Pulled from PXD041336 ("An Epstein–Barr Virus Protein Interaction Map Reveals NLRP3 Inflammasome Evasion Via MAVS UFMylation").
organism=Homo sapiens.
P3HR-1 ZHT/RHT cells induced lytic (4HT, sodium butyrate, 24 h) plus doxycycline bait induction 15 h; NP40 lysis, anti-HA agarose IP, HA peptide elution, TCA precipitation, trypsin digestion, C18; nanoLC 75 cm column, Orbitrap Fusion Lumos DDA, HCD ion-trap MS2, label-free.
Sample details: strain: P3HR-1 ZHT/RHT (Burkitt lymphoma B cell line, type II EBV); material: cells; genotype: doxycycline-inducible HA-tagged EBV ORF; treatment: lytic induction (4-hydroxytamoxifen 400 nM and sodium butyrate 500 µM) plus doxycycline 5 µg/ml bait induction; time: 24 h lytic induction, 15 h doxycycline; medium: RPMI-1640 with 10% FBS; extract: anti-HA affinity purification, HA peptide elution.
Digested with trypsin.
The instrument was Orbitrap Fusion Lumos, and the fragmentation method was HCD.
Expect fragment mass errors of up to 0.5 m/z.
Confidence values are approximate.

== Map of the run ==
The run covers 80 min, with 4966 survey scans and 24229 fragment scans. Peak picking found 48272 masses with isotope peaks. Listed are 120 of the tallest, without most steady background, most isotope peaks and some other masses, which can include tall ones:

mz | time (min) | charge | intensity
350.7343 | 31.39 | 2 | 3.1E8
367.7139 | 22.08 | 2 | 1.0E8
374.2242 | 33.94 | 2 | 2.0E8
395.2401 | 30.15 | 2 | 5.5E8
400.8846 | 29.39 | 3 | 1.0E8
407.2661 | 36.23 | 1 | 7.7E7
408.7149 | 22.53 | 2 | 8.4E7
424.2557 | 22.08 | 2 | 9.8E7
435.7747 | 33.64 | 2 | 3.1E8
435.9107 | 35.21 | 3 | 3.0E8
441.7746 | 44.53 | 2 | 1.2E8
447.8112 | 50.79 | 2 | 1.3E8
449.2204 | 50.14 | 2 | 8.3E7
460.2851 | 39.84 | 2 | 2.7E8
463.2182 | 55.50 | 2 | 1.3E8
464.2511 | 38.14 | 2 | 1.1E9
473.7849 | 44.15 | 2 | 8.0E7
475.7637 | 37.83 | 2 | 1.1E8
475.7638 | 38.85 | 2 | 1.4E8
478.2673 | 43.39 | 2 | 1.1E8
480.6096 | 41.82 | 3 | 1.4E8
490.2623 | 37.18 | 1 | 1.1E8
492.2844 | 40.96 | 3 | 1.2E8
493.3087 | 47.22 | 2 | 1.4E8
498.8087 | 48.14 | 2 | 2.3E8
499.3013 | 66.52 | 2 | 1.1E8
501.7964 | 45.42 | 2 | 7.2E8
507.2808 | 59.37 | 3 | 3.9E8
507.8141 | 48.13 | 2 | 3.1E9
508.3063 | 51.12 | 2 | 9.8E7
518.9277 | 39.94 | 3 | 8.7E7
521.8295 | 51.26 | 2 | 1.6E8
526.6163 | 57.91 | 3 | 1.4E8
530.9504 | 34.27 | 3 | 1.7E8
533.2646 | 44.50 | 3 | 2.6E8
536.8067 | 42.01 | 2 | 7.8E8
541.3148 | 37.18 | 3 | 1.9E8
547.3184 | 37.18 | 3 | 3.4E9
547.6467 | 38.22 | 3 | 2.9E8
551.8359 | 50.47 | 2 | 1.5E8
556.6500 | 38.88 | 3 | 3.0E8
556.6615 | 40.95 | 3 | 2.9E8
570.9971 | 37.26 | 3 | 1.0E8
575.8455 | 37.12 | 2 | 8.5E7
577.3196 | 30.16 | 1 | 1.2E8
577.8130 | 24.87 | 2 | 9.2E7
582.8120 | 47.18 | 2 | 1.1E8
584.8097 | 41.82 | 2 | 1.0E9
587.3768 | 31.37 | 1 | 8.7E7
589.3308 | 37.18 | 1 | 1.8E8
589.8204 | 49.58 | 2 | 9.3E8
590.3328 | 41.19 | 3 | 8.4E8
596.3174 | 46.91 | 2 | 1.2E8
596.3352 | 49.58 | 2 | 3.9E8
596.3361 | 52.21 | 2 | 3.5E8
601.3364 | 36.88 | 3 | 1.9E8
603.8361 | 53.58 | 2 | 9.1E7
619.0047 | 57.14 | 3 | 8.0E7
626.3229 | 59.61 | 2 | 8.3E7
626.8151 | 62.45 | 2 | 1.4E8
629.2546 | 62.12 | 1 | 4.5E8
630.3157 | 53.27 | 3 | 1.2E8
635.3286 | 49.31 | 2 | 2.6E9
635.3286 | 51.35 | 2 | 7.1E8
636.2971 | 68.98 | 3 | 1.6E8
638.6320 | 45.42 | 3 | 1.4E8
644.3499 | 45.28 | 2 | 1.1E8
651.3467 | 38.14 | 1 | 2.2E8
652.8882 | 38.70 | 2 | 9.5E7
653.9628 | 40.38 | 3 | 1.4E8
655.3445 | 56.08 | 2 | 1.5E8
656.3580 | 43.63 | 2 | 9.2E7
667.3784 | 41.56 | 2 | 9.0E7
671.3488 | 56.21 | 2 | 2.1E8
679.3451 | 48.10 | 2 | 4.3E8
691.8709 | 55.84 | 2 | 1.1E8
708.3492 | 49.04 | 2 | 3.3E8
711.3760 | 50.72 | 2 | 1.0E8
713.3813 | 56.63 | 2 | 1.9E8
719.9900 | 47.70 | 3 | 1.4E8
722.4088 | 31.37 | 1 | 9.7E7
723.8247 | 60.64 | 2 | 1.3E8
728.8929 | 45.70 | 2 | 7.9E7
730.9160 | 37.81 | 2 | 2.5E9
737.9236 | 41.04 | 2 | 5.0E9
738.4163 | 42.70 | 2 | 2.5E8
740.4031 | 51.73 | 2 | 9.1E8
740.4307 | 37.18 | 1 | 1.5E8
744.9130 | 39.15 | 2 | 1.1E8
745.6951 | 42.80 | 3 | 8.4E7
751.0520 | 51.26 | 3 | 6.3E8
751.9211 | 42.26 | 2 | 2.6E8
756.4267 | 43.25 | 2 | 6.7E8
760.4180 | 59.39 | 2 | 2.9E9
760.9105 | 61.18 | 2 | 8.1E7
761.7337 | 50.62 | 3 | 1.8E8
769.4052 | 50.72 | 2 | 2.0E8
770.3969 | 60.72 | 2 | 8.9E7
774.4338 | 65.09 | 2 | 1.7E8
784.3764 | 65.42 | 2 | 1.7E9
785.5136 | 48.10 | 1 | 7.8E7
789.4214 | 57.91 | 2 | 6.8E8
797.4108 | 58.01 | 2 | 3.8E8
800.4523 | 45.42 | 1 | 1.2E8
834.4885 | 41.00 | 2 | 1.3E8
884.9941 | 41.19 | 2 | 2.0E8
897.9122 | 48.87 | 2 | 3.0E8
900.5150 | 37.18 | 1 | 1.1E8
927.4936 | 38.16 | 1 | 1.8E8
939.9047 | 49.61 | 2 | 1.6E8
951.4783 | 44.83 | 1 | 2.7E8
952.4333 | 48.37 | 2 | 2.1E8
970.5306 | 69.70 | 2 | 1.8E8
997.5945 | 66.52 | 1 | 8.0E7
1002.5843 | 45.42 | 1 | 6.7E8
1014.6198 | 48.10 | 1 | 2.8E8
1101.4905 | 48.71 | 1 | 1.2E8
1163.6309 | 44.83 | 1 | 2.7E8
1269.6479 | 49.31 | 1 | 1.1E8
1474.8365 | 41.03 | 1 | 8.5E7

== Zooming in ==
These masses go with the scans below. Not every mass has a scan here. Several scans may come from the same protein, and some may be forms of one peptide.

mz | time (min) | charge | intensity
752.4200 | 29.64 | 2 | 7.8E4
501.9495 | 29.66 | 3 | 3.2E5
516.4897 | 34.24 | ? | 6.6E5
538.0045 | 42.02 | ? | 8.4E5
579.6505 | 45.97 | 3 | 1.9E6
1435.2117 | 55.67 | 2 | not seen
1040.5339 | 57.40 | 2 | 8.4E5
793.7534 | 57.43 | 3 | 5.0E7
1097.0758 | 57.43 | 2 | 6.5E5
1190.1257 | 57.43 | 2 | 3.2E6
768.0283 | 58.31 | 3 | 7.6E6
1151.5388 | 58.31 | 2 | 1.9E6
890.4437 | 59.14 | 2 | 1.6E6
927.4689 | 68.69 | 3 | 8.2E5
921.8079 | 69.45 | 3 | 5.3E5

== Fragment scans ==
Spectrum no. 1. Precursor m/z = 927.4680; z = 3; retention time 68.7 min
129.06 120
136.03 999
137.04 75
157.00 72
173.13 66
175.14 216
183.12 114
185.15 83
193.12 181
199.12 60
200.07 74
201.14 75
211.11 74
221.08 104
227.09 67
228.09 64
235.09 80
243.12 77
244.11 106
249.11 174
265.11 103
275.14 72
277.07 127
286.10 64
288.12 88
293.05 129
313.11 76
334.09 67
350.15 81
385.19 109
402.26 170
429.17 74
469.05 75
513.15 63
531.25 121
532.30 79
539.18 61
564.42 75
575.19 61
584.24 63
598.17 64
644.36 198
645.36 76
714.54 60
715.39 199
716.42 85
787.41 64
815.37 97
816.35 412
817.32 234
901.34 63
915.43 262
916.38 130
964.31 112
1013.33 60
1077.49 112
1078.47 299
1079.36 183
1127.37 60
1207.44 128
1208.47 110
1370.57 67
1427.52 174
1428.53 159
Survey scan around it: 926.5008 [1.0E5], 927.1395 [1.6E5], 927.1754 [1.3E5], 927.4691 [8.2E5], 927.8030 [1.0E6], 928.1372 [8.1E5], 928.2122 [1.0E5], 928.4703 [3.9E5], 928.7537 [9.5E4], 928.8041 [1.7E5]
Assigned peaks: 136.03 imm Y | 157.00 y1-H2O | 175.14 y1 | 183.12 a2 | 193.12 b2-H2O | 211.11 b2 | 288.12 y2 | 385.19 y3-NH3 | 402.26 y3 | 513.15 y4-H2O | 531.25 y4 | 539.18 b9²⁺ | 644.36 y5 | 645.36 y5 iso1 | 714.54 y12²⁺ | 715.39 y6 | 716.42 y6 iso1 | 787.41 b13²⁺ | 816.35 y7 | 915.43 y8 | 916.38 y8 iso1 | 964.31 b8 | 1077.49 b9 | 1078.47 y9 | 1079.36 y9 iso1 | 1207.44 y10 | 1208.47 y10 iso1 | 1370.57 y11 | 1427.52 y12 | 1428.53 y12 iso1
Plausible peptides: {"IPSKM(+15.99)DFELYLGYEYVTALQ(+0.98)NLR": "very likely"}

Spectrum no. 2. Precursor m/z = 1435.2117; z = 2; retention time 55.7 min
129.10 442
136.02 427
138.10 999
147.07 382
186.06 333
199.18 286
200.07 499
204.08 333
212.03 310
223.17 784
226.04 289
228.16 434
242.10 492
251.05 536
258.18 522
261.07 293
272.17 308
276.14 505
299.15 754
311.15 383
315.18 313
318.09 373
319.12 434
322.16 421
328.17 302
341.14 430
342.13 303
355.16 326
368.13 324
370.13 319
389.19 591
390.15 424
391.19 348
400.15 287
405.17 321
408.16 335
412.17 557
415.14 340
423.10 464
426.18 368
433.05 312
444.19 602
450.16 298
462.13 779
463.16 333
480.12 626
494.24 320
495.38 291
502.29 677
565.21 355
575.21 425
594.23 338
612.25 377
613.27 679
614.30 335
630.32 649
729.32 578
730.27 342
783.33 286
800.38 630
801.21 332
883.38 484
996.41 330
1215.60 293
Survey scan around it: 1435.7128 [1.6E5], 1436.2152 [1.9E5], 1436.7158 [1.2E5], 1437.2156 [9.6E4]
Assigned peaks: 136.02 imm Y | 147.07 y1 | 251.05 b2 | 276.14 y2 | 322.16 b3 | 389.19 y3 | 423.10 b4 | 462.13 b5-H2O | 463.16 b5-H2O iso1 | 480.12 b5 | 502.29 y4 | 575.21 b6-H2O | 630.32 y5 | 729.32 y6 | 730.27 y6 iso1 | 783.33 y7-NH3 | 800.38 y7 | 801.21 y7 iso1 | 1215.60 y23-H2O²⁺ or y23-NH3²⁺
Plausible peptides: {"SYATGIQAQGGTNINDAM(+15.99)LM(+15.99)AVQLLEK": "very likely"}

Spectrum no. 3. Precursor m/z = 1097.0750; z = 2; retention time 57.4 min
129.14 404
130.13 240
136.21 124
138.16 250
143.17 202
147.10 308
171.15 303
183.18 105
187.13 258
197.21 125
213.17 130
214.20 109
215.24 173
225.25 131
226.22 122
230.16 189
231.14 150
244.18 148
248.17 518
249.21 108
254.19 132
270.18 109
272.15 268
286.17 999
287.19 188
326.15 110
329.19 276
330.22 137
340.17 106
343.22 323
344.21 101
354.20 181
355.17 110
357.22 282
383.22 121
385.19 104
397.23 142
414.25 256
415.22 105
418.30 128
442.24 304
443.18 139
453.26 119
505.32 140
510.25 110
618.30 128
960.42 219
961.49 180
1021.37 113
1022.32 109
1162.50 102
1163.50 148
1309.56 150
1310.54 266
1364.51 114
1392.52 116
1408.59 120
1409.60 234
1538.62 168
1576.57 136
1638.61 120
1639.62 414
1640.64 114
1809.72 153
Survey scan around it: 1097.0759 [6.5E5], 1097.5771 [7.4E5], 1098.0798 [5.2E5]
Assigned peaks: 129.14 y1-H2O | 143.17 a2 | 147.10 y1 | 171.15 b2 | 230.16 y2-H2O | 248.17 y2 | 286.17 b3 | 343.22 y3-H2O | 357.22 a4 | 385.19 b4 | 414.25 a5 | 418.30 y4 | 442.24 b5 | 505.32 y5 | 618.30 y6 | 960.42 y9 | 1162.50 y11 | 1309.56 y12
Plausible peptides: {"LGDVGITEVFSDRADLSGITK": "near certain"}

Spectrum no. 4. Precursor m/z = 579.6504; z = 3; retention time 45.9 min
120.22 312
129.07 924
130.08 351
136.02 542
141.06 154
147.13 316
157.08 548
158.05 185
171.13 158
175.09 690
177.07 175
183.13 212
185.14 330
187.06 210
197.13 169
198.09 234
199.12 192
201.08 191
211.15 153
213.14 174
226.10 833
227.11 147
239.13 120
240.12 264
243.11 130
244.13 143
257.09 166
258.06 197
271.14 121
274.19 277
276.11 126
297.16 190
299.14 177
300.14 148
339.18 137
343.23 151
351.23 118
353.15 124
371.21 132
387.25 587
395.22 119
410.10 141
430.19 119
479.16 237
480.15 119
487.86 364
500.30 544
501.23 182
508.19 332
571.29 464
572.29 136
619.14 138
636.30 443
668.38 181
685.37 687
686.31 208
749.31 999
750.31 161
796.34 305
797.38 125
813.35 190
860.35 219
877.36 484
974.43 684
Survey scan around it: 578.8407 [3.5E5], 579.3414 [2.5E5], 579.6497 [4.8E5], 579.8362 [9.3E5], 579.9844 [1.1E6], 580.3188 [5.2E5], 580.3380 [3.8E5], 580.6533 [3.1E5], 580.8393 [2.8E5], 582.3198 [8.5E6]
Assigned peaks: 120.22 imm F | 136.02 imm Y | 157.08 y1-H2O | 175.09 y1 | 240.12 b2-H2O | 257.09 y2-NH3 | 258.06 b2 | 274.19 y2 | 343.23 a3 or y6²⁺ | 353.15 b3-H2O | 371.21 b3 | 387.25 y3 | 500.30 y4 | 501.23 y4 iso1 | 571.29 y5 | 572.29 y5 iso1 | 619.14 b11²⁺ | 668.38 y6-NH3 | 685.37 y6 | 686.31 y6 iso1 | 813.35 y7
Plausible peptides: {"EKLGEYGFQNALIVR": "near certain"}

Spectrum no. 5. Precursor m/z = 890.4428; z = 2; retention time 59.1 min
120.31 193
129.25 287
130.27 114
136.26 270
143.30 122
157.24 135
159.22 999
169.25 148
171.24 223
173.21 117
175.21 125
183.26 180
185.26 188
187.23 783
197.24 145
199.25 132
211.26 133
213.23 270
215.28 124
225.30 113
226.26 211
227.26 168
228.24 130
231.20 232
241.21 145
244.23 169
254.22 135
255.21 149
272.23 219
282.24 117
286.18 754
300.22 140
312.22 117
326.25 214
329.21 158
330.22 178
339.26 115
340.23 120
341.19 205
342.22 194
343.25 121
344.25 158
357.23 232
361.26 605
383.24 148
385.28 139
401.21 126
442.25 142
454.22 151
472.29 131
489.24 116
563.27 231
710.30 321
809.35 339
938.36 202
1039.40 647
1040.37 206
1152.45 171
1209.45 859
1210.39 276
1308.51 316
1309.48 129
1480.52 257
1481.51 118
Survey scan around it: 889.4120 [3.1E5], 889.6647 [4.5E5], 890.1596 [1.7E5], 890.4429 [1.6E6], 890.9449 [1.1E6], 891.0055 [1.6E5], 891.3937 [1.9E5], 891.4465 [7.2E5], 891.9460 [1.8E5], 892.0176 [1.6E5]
Assigned peaks: 159.22 a2 | 169.25 b2-H2O | 187.23 b2 | 272.23 a3 | 282.24 b3-H2O | 300.22 b3 | 329.21 a4 | 339.26 b4-H2O | 357.23 b4 | 361.26 y3 | 454.22 b5-H2O | 472.29 b5 | 563.27 y5 | 710.30 y6 | 809.35 y7 | 938.36 y8 | 1039.40 y9 | 1040.37 y9 iso1 | 1152.45 y10 | 1209.45 y11 | 1210.39 y11 iso1 | 1308.51 y12 | 1309.48 y12 iso1 | 1480.52 y14 | 1481.51 y14 iso1
Plausible peptides: {"SVLGDVGITEVFSDRAD": "near certain"}

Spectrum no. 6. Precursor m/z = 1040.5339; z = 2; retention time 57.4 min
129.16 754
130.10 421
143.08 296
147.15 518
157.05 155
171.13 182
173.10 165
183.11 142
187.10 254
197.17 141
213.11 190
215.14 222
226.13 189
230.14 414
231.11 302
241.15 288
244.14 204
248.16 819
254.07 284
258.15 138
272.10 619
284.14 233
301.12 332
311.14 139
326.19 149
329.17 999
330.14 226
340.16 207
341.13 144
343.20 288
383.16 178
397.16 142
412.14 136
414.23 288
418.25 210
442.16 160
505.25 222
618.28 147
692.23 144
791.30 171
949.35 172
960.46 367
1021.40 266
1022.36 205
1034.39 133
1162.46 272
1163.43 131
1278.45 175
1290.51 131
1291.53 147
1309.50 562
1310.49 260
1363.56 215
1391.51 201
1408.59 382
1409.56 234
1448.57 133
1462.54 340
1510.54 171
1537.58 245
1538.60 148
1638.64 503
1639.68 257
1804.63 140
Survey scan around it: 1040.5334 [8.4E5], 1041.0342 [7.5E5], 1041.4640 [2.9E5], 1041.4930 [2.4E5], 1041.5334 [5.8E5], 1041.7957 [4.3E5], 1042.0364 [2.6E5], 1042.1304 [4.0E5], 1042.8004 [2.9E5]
Against scan 3, this peptide measures about 113.08 Da lighter. The two peak together, so the shorter may have broken off the longer in the ion source. Recurring here: scan 3's y1, y2, y4, y5, y6, y9, y11 and y12. Shifted by that mass: that scan's b3 to 173.10 (b2 here), b4 to 272.10 (b3 here), b5 to 329.17 (b4 here).
Assigned peaks: 129.16 y1-H2O | 147.15 y1 | 173.10 b2 | 244.14 a3 | 248.16 y2 | 254.07 b3-H2O | 272.10 b3 | 301.12 a4 | 311.14 b4-H2O | 329.17 b4 | 343.20 y3-H2O | 414.23 a5 | 418.25 y4 | 442.16 b5 | 505.25 y5 | 618.28 y6 | 960.46 y9 | 1162.46 y11 | 1163.43 y11 iso1 | 1291.53 y12-H2O | 1309.50 y12 | 1310.49 y12 iso1 | 1391.51 y13-NH3 | 1408.59 y13 | 1409.56 y13 iso1 | 1462.54 b14 | 1537.58 y14 | 1538.60 y14 iso1 | 1638.64 y15 | 1639.68 y15 iso1
Plausible peptides: {"GDVGITEVFSDRADLSGITK": "near certain"}

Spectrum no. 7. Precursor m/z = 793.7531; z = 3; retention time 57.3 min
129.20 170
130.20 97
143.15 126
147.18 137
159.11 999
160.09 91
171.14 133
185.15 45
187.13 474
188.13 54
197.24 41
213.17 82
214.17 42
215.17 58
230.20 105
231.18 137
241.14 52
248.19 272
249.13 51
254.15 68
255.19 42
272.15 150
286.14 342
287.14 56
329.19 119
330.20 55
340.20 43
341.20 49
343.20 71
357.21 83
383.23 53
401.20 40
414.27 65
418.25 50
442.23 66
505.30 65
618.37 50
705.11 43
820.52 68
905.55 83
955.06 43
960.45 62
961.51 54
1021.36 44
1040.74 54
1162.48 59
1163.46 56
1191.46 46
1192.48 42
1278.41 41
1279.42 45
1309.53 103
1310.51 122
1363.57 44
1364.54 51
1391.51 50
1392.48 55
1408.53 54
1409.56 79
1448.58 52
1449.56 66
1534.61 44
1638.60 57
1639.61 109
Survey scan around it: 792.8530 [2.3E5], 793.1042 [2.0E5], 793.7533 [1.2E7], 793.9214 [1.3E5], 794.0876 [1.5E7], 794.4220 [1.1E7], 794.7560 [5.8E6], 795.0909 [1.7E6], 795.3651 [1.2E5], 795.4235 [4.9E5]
Relative to scan 3, this peptide measures about 186.10 Da heavier. The two peak together, so the shorter may have broken off the longer in the ion source. Shared peaks include scan 3's y1, y2, y4, y5, y6, y9, y11 and y12. Moved by the same mass: that scan's b2 to 357.21 (b4 here).
Assigned peaks: 129.20 y1-H2O | 147.18 y1 | 159.11 a2 | 187.13 b2 | 230.20 y2-H2O | 231.18 y2-NH3 | 248.19 y2 | 272.15 a3 | 286.14 b6²⁺ | 329.19 a4 | 343.20 y3-H2O | 357.21 b4 | 401.20 y4-NH3 | 418.25 y4 | 505.30 y5 | 618.37 y6 | 705.11 y13²⁺ | 960.45 y9 | 1040.74 y20²⁺ | 1162.48 y11 | 1309.53 y12
Plausible peptides: {"SVLGDVGITEVFSDRADLSGITK": "near certain"}

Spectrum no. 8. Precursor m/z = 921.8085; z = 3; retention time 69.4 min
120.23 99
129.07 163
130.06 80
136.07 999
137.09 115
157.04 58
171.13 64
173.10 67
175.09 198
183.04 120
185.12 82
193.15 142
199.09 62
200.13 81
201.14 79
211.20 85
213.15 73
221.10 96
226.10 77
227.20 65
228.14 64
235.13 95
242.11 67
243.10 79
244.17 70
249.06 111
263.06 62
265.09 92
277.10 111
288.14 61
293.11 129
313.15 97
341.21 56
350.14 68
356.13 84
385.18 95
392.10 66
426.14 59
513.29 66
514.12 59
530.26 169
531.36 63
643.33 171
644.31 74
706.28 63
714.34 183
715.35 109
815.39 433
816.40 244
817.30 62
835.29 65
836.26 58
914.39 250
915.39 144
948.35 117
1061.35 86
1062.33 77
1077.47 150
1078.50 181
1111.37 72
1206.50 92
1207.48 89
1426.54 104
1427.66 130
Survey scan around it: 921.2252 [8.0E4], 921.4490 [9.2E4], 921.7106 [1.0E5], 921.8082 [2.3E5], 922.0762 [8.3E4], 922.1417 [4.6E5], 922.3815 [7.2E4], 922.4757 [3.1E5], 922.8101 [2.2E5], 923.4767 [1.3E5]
Against scan 1, the neutral mass is about 16.98 Da lighter. Recurring here: scan 1's b2, y1 and y2.
Assigned peaks: 136.07 imm Y | 157.04 y1-H2O | 175.09 y1 | 183.04 a2 | 193.15 b2-H2O | 211.20 b2 | 288.14 y2 | 385.18 y3-NH3 | 426.14 b4 | 513.29 y4-NH3 | 530.26 y4 | 643.33 y5 | 714.34 y6 | 715.35 y6 iso1 | 815.39 y7 | 816.40 y7 iso1 | 914.39 y8 | 915.39 y8 iso1 | 948.35 b8 | 1061.35 b9 or b18²⁺ | 1077.47 y9 | 1206.50 y10 or b10-H2O | 1426.54 y12
Plausible peptides: {"IPSKMDFELYLGYEYVTALQNLR": "near certain"}

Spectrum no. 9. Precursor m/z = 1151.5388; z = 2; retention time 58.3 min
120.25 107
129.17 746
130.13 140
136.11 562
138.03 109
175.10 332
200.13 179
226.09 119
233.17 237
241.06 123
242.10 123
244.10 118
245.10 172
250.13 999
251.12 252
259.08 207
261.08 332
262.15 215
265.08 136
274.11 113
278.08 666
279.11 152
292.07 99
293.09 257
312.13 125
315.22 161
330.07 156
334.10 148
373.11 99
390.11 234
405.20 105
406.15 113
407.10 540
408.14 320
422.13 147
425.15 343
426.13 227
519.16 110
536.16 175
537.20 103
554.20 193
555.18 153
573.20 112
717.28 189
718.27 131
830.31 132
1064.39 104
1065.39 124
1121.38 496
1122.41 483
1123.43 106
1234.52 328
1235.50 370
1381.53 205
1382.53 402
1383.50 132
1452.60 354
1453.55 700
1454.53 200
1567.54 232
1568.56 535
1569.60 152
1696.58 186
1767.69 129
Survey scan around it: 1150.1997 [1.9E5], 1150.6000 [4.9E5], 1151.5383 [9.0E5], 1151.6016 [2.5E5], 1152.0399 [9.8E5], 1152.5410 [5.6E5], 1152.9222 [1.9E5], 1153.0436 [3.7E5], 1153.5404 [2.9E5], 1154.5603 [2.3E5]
Assigned peaks: 136.11 imm Y | 175.10 y1 | 244.10 y2-H2O | 245.10 y2-NH3 | 250.13 a2 | 261.08 b2-NH3 | 278.08 b2 | 390.11 b3-NH3 | 407.10 b3 | 425.15 y3 | 519.16 b4-NH3 | 536.16 b4 | 554.20 y4 | 717.28 y5 or b6-H2O | 830.31 y6 | 1064.39 y8 | 1121.38 y9 | 1234.52 y10 | 1381.53 y11 | 1452.60 y12 | 1567.54 y13 or b14-H2O
Plausible peptides: {"NYQ(+0.98)EAKDAFLGSFLYEYSR": "very likely"}

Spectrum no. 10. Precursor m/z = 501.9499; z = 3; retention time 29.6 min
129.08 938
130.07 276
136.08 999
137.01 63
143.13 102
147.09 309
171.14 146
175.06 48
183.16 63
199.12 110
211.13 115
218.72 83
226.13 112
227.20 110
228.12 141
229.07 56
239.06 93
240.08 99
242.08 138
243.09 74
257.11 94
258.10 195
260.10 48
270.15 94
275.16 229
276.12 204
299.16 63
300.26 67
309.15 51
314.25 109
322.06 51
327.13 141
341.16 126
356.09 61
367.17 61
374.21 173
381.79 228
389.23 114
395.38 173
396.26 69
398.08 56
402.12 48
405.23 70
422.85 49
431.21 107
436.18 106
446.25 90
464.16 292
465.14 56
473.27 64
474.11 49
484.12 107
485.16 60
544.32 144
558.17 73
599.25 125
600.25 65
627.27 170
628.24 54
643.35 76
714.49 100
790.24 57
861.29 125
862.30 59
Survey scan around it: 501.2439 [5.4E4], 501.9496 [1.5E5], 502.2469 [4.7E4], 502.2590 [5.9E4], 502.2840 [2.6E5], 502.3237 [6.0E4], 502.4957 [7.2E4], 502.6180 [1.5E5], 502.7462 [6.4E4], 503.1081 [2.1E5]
Assigned peaks: 129.08 y1-H2O | 136.08 imm Y | 147.09 y1 | 226.13 b2 | 239.06 y7³⁺ | 257.11 y2-H2O | 258.10 y2-NH3 | 275.16 y2 | 299.16 a3 | 309.15 b3-H2O | 314.25 b5²⁺ | 327.13 b3 | 374.21 y3 | 431.21 b7²⁺ | 436.18 a4 | 446.25 b4-H2O | 464.16 b4 | 465.14 b4 iso1 | 473.27 y4 | 544.32 y5 | 599.25 a5 | 627.27 b5 | 628.24 b5 iso1 | 643.35 y6 | 714.49 y7 | 790.24 b6 | 861.29 b7 | 862.30 b7 iso1
Plausible peptides: {"PQTHYYAVAVVKK": "near certain"}

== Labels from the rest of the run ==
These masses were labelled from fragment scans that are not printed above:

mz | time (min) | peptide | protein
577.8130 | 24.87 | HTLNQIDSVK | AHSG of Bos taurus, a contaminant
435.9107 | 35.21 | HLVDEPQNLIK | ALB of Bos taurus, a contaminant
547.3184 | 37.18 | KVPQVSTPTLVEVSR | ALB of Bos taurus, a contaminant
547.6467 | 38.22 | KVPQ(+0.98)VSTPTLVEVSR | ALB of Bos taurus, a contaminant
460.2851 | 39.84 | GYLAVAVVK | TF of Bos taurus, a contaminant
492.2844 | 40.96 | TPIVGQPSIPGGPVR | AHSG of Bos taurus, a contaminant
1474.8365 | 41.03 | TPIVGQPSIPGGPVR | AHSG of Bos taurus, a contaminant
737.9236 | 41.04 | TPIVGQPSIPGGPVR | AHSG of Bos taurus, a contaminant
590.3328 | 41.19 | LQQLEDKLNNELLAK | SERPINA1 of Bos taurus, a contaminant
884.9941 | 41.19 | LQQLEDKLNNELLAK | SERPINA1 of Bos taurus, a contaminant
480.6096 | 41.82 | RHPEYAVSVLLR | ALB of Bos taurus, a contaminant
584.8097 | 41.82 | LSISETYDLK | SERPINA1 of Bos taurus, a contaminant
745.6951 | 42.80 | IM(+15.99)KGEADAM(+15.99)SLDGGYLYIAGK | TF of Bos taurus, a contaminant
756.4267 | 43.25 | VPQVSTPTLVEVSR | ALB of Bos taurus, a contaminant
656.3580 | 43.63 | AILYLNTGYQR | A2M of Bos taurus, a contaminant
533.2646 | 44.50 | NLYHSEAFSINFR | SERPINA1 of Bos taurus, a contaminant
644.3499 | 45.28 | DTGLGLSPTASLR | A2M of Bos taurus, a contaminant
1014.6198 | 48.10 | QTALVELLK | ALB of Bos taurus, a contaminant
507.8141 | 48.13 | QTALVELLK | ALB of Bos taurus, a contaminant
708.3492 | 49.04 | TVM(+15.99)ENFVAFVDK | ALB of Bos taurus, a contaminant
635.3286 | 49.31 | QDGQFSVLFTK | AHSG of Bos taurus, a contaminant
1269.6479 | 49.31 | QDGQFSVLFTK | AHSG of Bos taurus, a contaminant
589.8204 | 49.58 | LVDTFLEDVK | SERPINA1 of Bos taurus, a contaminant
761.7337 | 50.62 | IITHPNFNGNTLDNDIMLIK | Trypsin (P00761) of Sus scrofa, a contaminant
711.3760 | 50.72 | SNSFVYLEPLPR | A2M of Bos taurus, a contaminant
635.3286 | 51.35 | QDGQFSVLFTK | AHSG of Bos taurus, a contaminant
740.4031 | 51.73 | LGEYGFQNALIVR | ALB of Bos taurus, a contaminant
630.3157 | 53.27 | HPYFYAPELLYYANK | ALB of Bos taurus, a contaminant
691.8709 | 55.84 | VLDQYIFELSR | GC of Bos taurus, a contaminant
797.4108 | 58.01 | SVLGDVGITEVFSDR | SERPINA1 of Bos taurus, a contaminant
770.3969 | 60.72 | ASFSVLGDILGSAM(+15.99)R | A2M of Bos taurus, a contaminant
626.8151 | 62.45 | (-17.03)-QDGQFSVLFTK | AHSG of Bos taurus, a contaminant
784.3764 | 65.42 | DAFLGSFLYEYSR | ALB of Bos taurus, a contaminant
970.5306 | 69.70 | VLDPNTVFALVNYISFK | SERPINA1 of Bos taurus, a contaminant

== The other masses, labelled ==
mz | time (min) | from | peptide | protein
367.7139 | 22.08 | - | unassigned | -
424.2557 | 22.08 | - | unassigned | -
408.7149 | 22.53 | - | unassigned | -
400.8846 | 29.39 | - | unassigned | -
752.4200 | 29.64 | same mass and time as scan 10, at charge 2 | PQTHYYAVAVVKK | TF of Bos taurus, a contaminant
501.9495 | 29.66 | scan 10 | PQTHYYAVAVVKK | TF of Bos taurus, a contaminant
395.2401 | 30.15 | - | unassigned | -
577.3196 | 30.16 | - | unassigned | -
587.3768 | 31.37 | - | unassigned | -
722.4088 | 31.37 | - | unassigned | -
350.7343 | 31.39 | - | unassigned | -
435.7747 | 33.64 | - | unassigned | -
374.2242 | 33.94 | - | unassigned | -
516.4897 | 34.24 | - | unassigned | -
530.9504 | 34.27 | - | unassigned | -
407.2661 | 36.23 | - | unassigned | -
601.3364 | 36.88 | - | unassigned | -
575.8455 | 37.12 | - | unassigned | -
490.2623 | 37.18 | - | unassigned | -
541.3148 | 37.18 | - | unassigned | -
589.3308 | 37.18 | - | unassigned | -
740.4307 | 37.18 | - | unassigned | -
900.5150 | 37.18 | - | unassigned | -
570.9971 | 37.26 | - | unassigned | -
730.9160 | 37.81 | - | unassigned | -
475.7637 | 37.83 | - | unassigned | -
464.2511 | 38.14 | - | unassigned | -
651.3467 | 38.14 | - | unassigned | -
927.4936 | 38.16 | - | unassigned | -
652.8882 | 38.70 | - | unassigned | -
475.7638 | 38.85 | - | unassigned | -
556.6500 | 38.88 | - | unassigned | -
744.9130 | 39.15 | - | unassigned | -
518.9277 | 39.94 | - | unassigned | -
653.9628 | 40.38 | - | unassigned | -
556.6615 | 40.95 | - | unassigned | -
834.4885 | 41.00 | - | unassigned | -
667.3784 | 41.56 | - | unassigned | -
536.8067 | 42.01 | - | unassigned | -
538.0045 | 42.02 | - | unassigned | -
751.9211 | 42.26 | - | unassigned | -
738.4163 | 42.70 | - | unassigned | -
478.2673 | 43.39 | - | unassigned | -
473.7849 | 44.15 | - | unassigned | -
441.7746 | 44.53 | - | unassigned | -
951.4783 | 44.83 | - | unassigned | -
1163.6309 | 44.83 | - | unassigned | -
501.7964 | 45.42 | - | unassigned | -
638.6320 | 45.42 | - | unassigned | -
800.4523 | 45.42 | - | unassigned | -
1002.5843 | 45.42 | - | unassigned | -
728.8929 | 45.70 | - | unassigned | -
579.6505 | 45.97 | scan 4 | EKLGEYGFQNALIVR | ALB of Bos taurus, a contaminant
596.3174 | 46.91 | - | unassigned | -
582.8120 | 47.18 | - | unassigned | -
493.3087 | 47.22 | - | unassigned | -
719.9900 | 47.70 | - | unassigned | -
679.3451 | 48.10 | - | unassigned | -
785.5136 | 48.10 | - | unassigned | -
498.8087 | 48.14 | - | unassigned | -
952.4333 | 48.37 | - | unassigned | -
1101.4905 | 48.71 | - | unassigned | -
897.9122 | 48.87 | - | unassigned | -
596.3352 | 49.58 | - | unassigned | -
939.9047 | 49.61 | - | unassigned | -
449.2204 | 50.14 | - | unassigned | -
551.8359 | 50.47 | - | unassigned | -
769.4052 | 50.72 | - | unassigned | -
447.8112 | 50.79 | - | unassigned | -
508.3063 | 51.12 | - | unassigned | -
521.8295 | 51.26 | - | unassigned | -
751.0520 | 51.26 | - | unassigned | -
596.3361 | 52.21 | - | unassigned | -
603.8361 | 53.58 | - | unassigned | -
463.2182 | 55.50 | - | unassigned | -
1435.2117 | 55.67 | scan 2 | SYATGIQAQGGTNINDAM(+15.99)LM(+15.99)AVQLLEK | ITIH4 of Bos taurus, a contaminant
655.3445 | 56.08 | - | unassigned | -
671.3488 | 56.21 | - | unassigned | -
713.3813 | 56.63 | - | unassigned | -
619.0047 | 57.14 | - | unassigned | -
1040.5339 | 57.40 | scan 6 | GDVGITEVFSDRADLSGITK | SERPINA1 of Bos taurus, a contaminant
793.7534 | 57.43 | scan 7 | SVLGDVGITEVFSDRADLSGITK | SERPINA1 of Bos taurus, a contaminant
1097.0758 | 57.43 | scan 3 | LGDVGITEVFSDRADLSGITK | SERPINA1 of Bos taurus, a contaminant
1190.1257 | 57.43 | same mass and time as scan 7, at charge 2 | SVLGDVGITEVFSDRADLSGITK | SERPINA1 of Bos taurus, a contaminant
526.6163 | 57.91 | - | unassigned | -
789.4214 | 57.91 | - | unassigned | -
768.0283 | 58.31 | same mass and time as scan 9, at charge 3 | NYQ(+0.98)EAKDAFLGSFLYEYSR | ALB of Bos taurus, a contaminant
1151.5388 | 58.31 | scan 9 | NYQ(+0.98)EAKDAFLGSFLYEYSR | ALB of Bos taurus, a contaminant
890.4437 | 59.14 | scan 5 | SVLGDVGITEVFSDRAD | SERPINA1 of Bos taurus, a contaminant
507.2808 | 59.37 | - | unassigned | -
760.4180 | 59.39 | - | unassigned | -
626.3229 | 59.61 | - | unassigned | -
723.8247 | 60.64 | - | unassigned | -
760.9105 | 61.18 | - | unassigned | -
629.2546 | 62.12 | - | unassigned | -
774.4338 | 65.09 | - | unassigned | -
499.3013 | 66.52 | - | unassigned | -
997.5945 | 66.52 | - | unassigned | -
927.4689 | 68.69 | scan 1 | IPSKM(+15.99)DFELYLGYEYVTALQ(+0.98)NLR | TF of Bos taurus, a contaminant
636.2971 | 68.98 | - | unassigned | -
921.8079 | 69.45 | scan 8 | IPSKMDFELYLGYEYVTALQNLR | TF of Bos taurus, a contaminant

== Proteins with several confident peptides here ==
- Scans 1, 8 and 10: 2 peptides of Serotransferrin (TF, Q29443, Bos taurus), a common contaminant. These scans cover residues 109-121 and 328-350 of its 704 residues.
- Scans 3, 5, 6 and 7: 4 peptides of Alpha-1-antiproteinase (SERPINA1, P34955, Bos taurus), a common contaminant. These scans cover residues 323-345 of its 416 residues.
- Scans 4 and 9: 2 peptides of Albumin (ALB, P02769, Bos taurus), a common contaminant. These scans cover residues 341-359 and 419-433 of its 607 residues.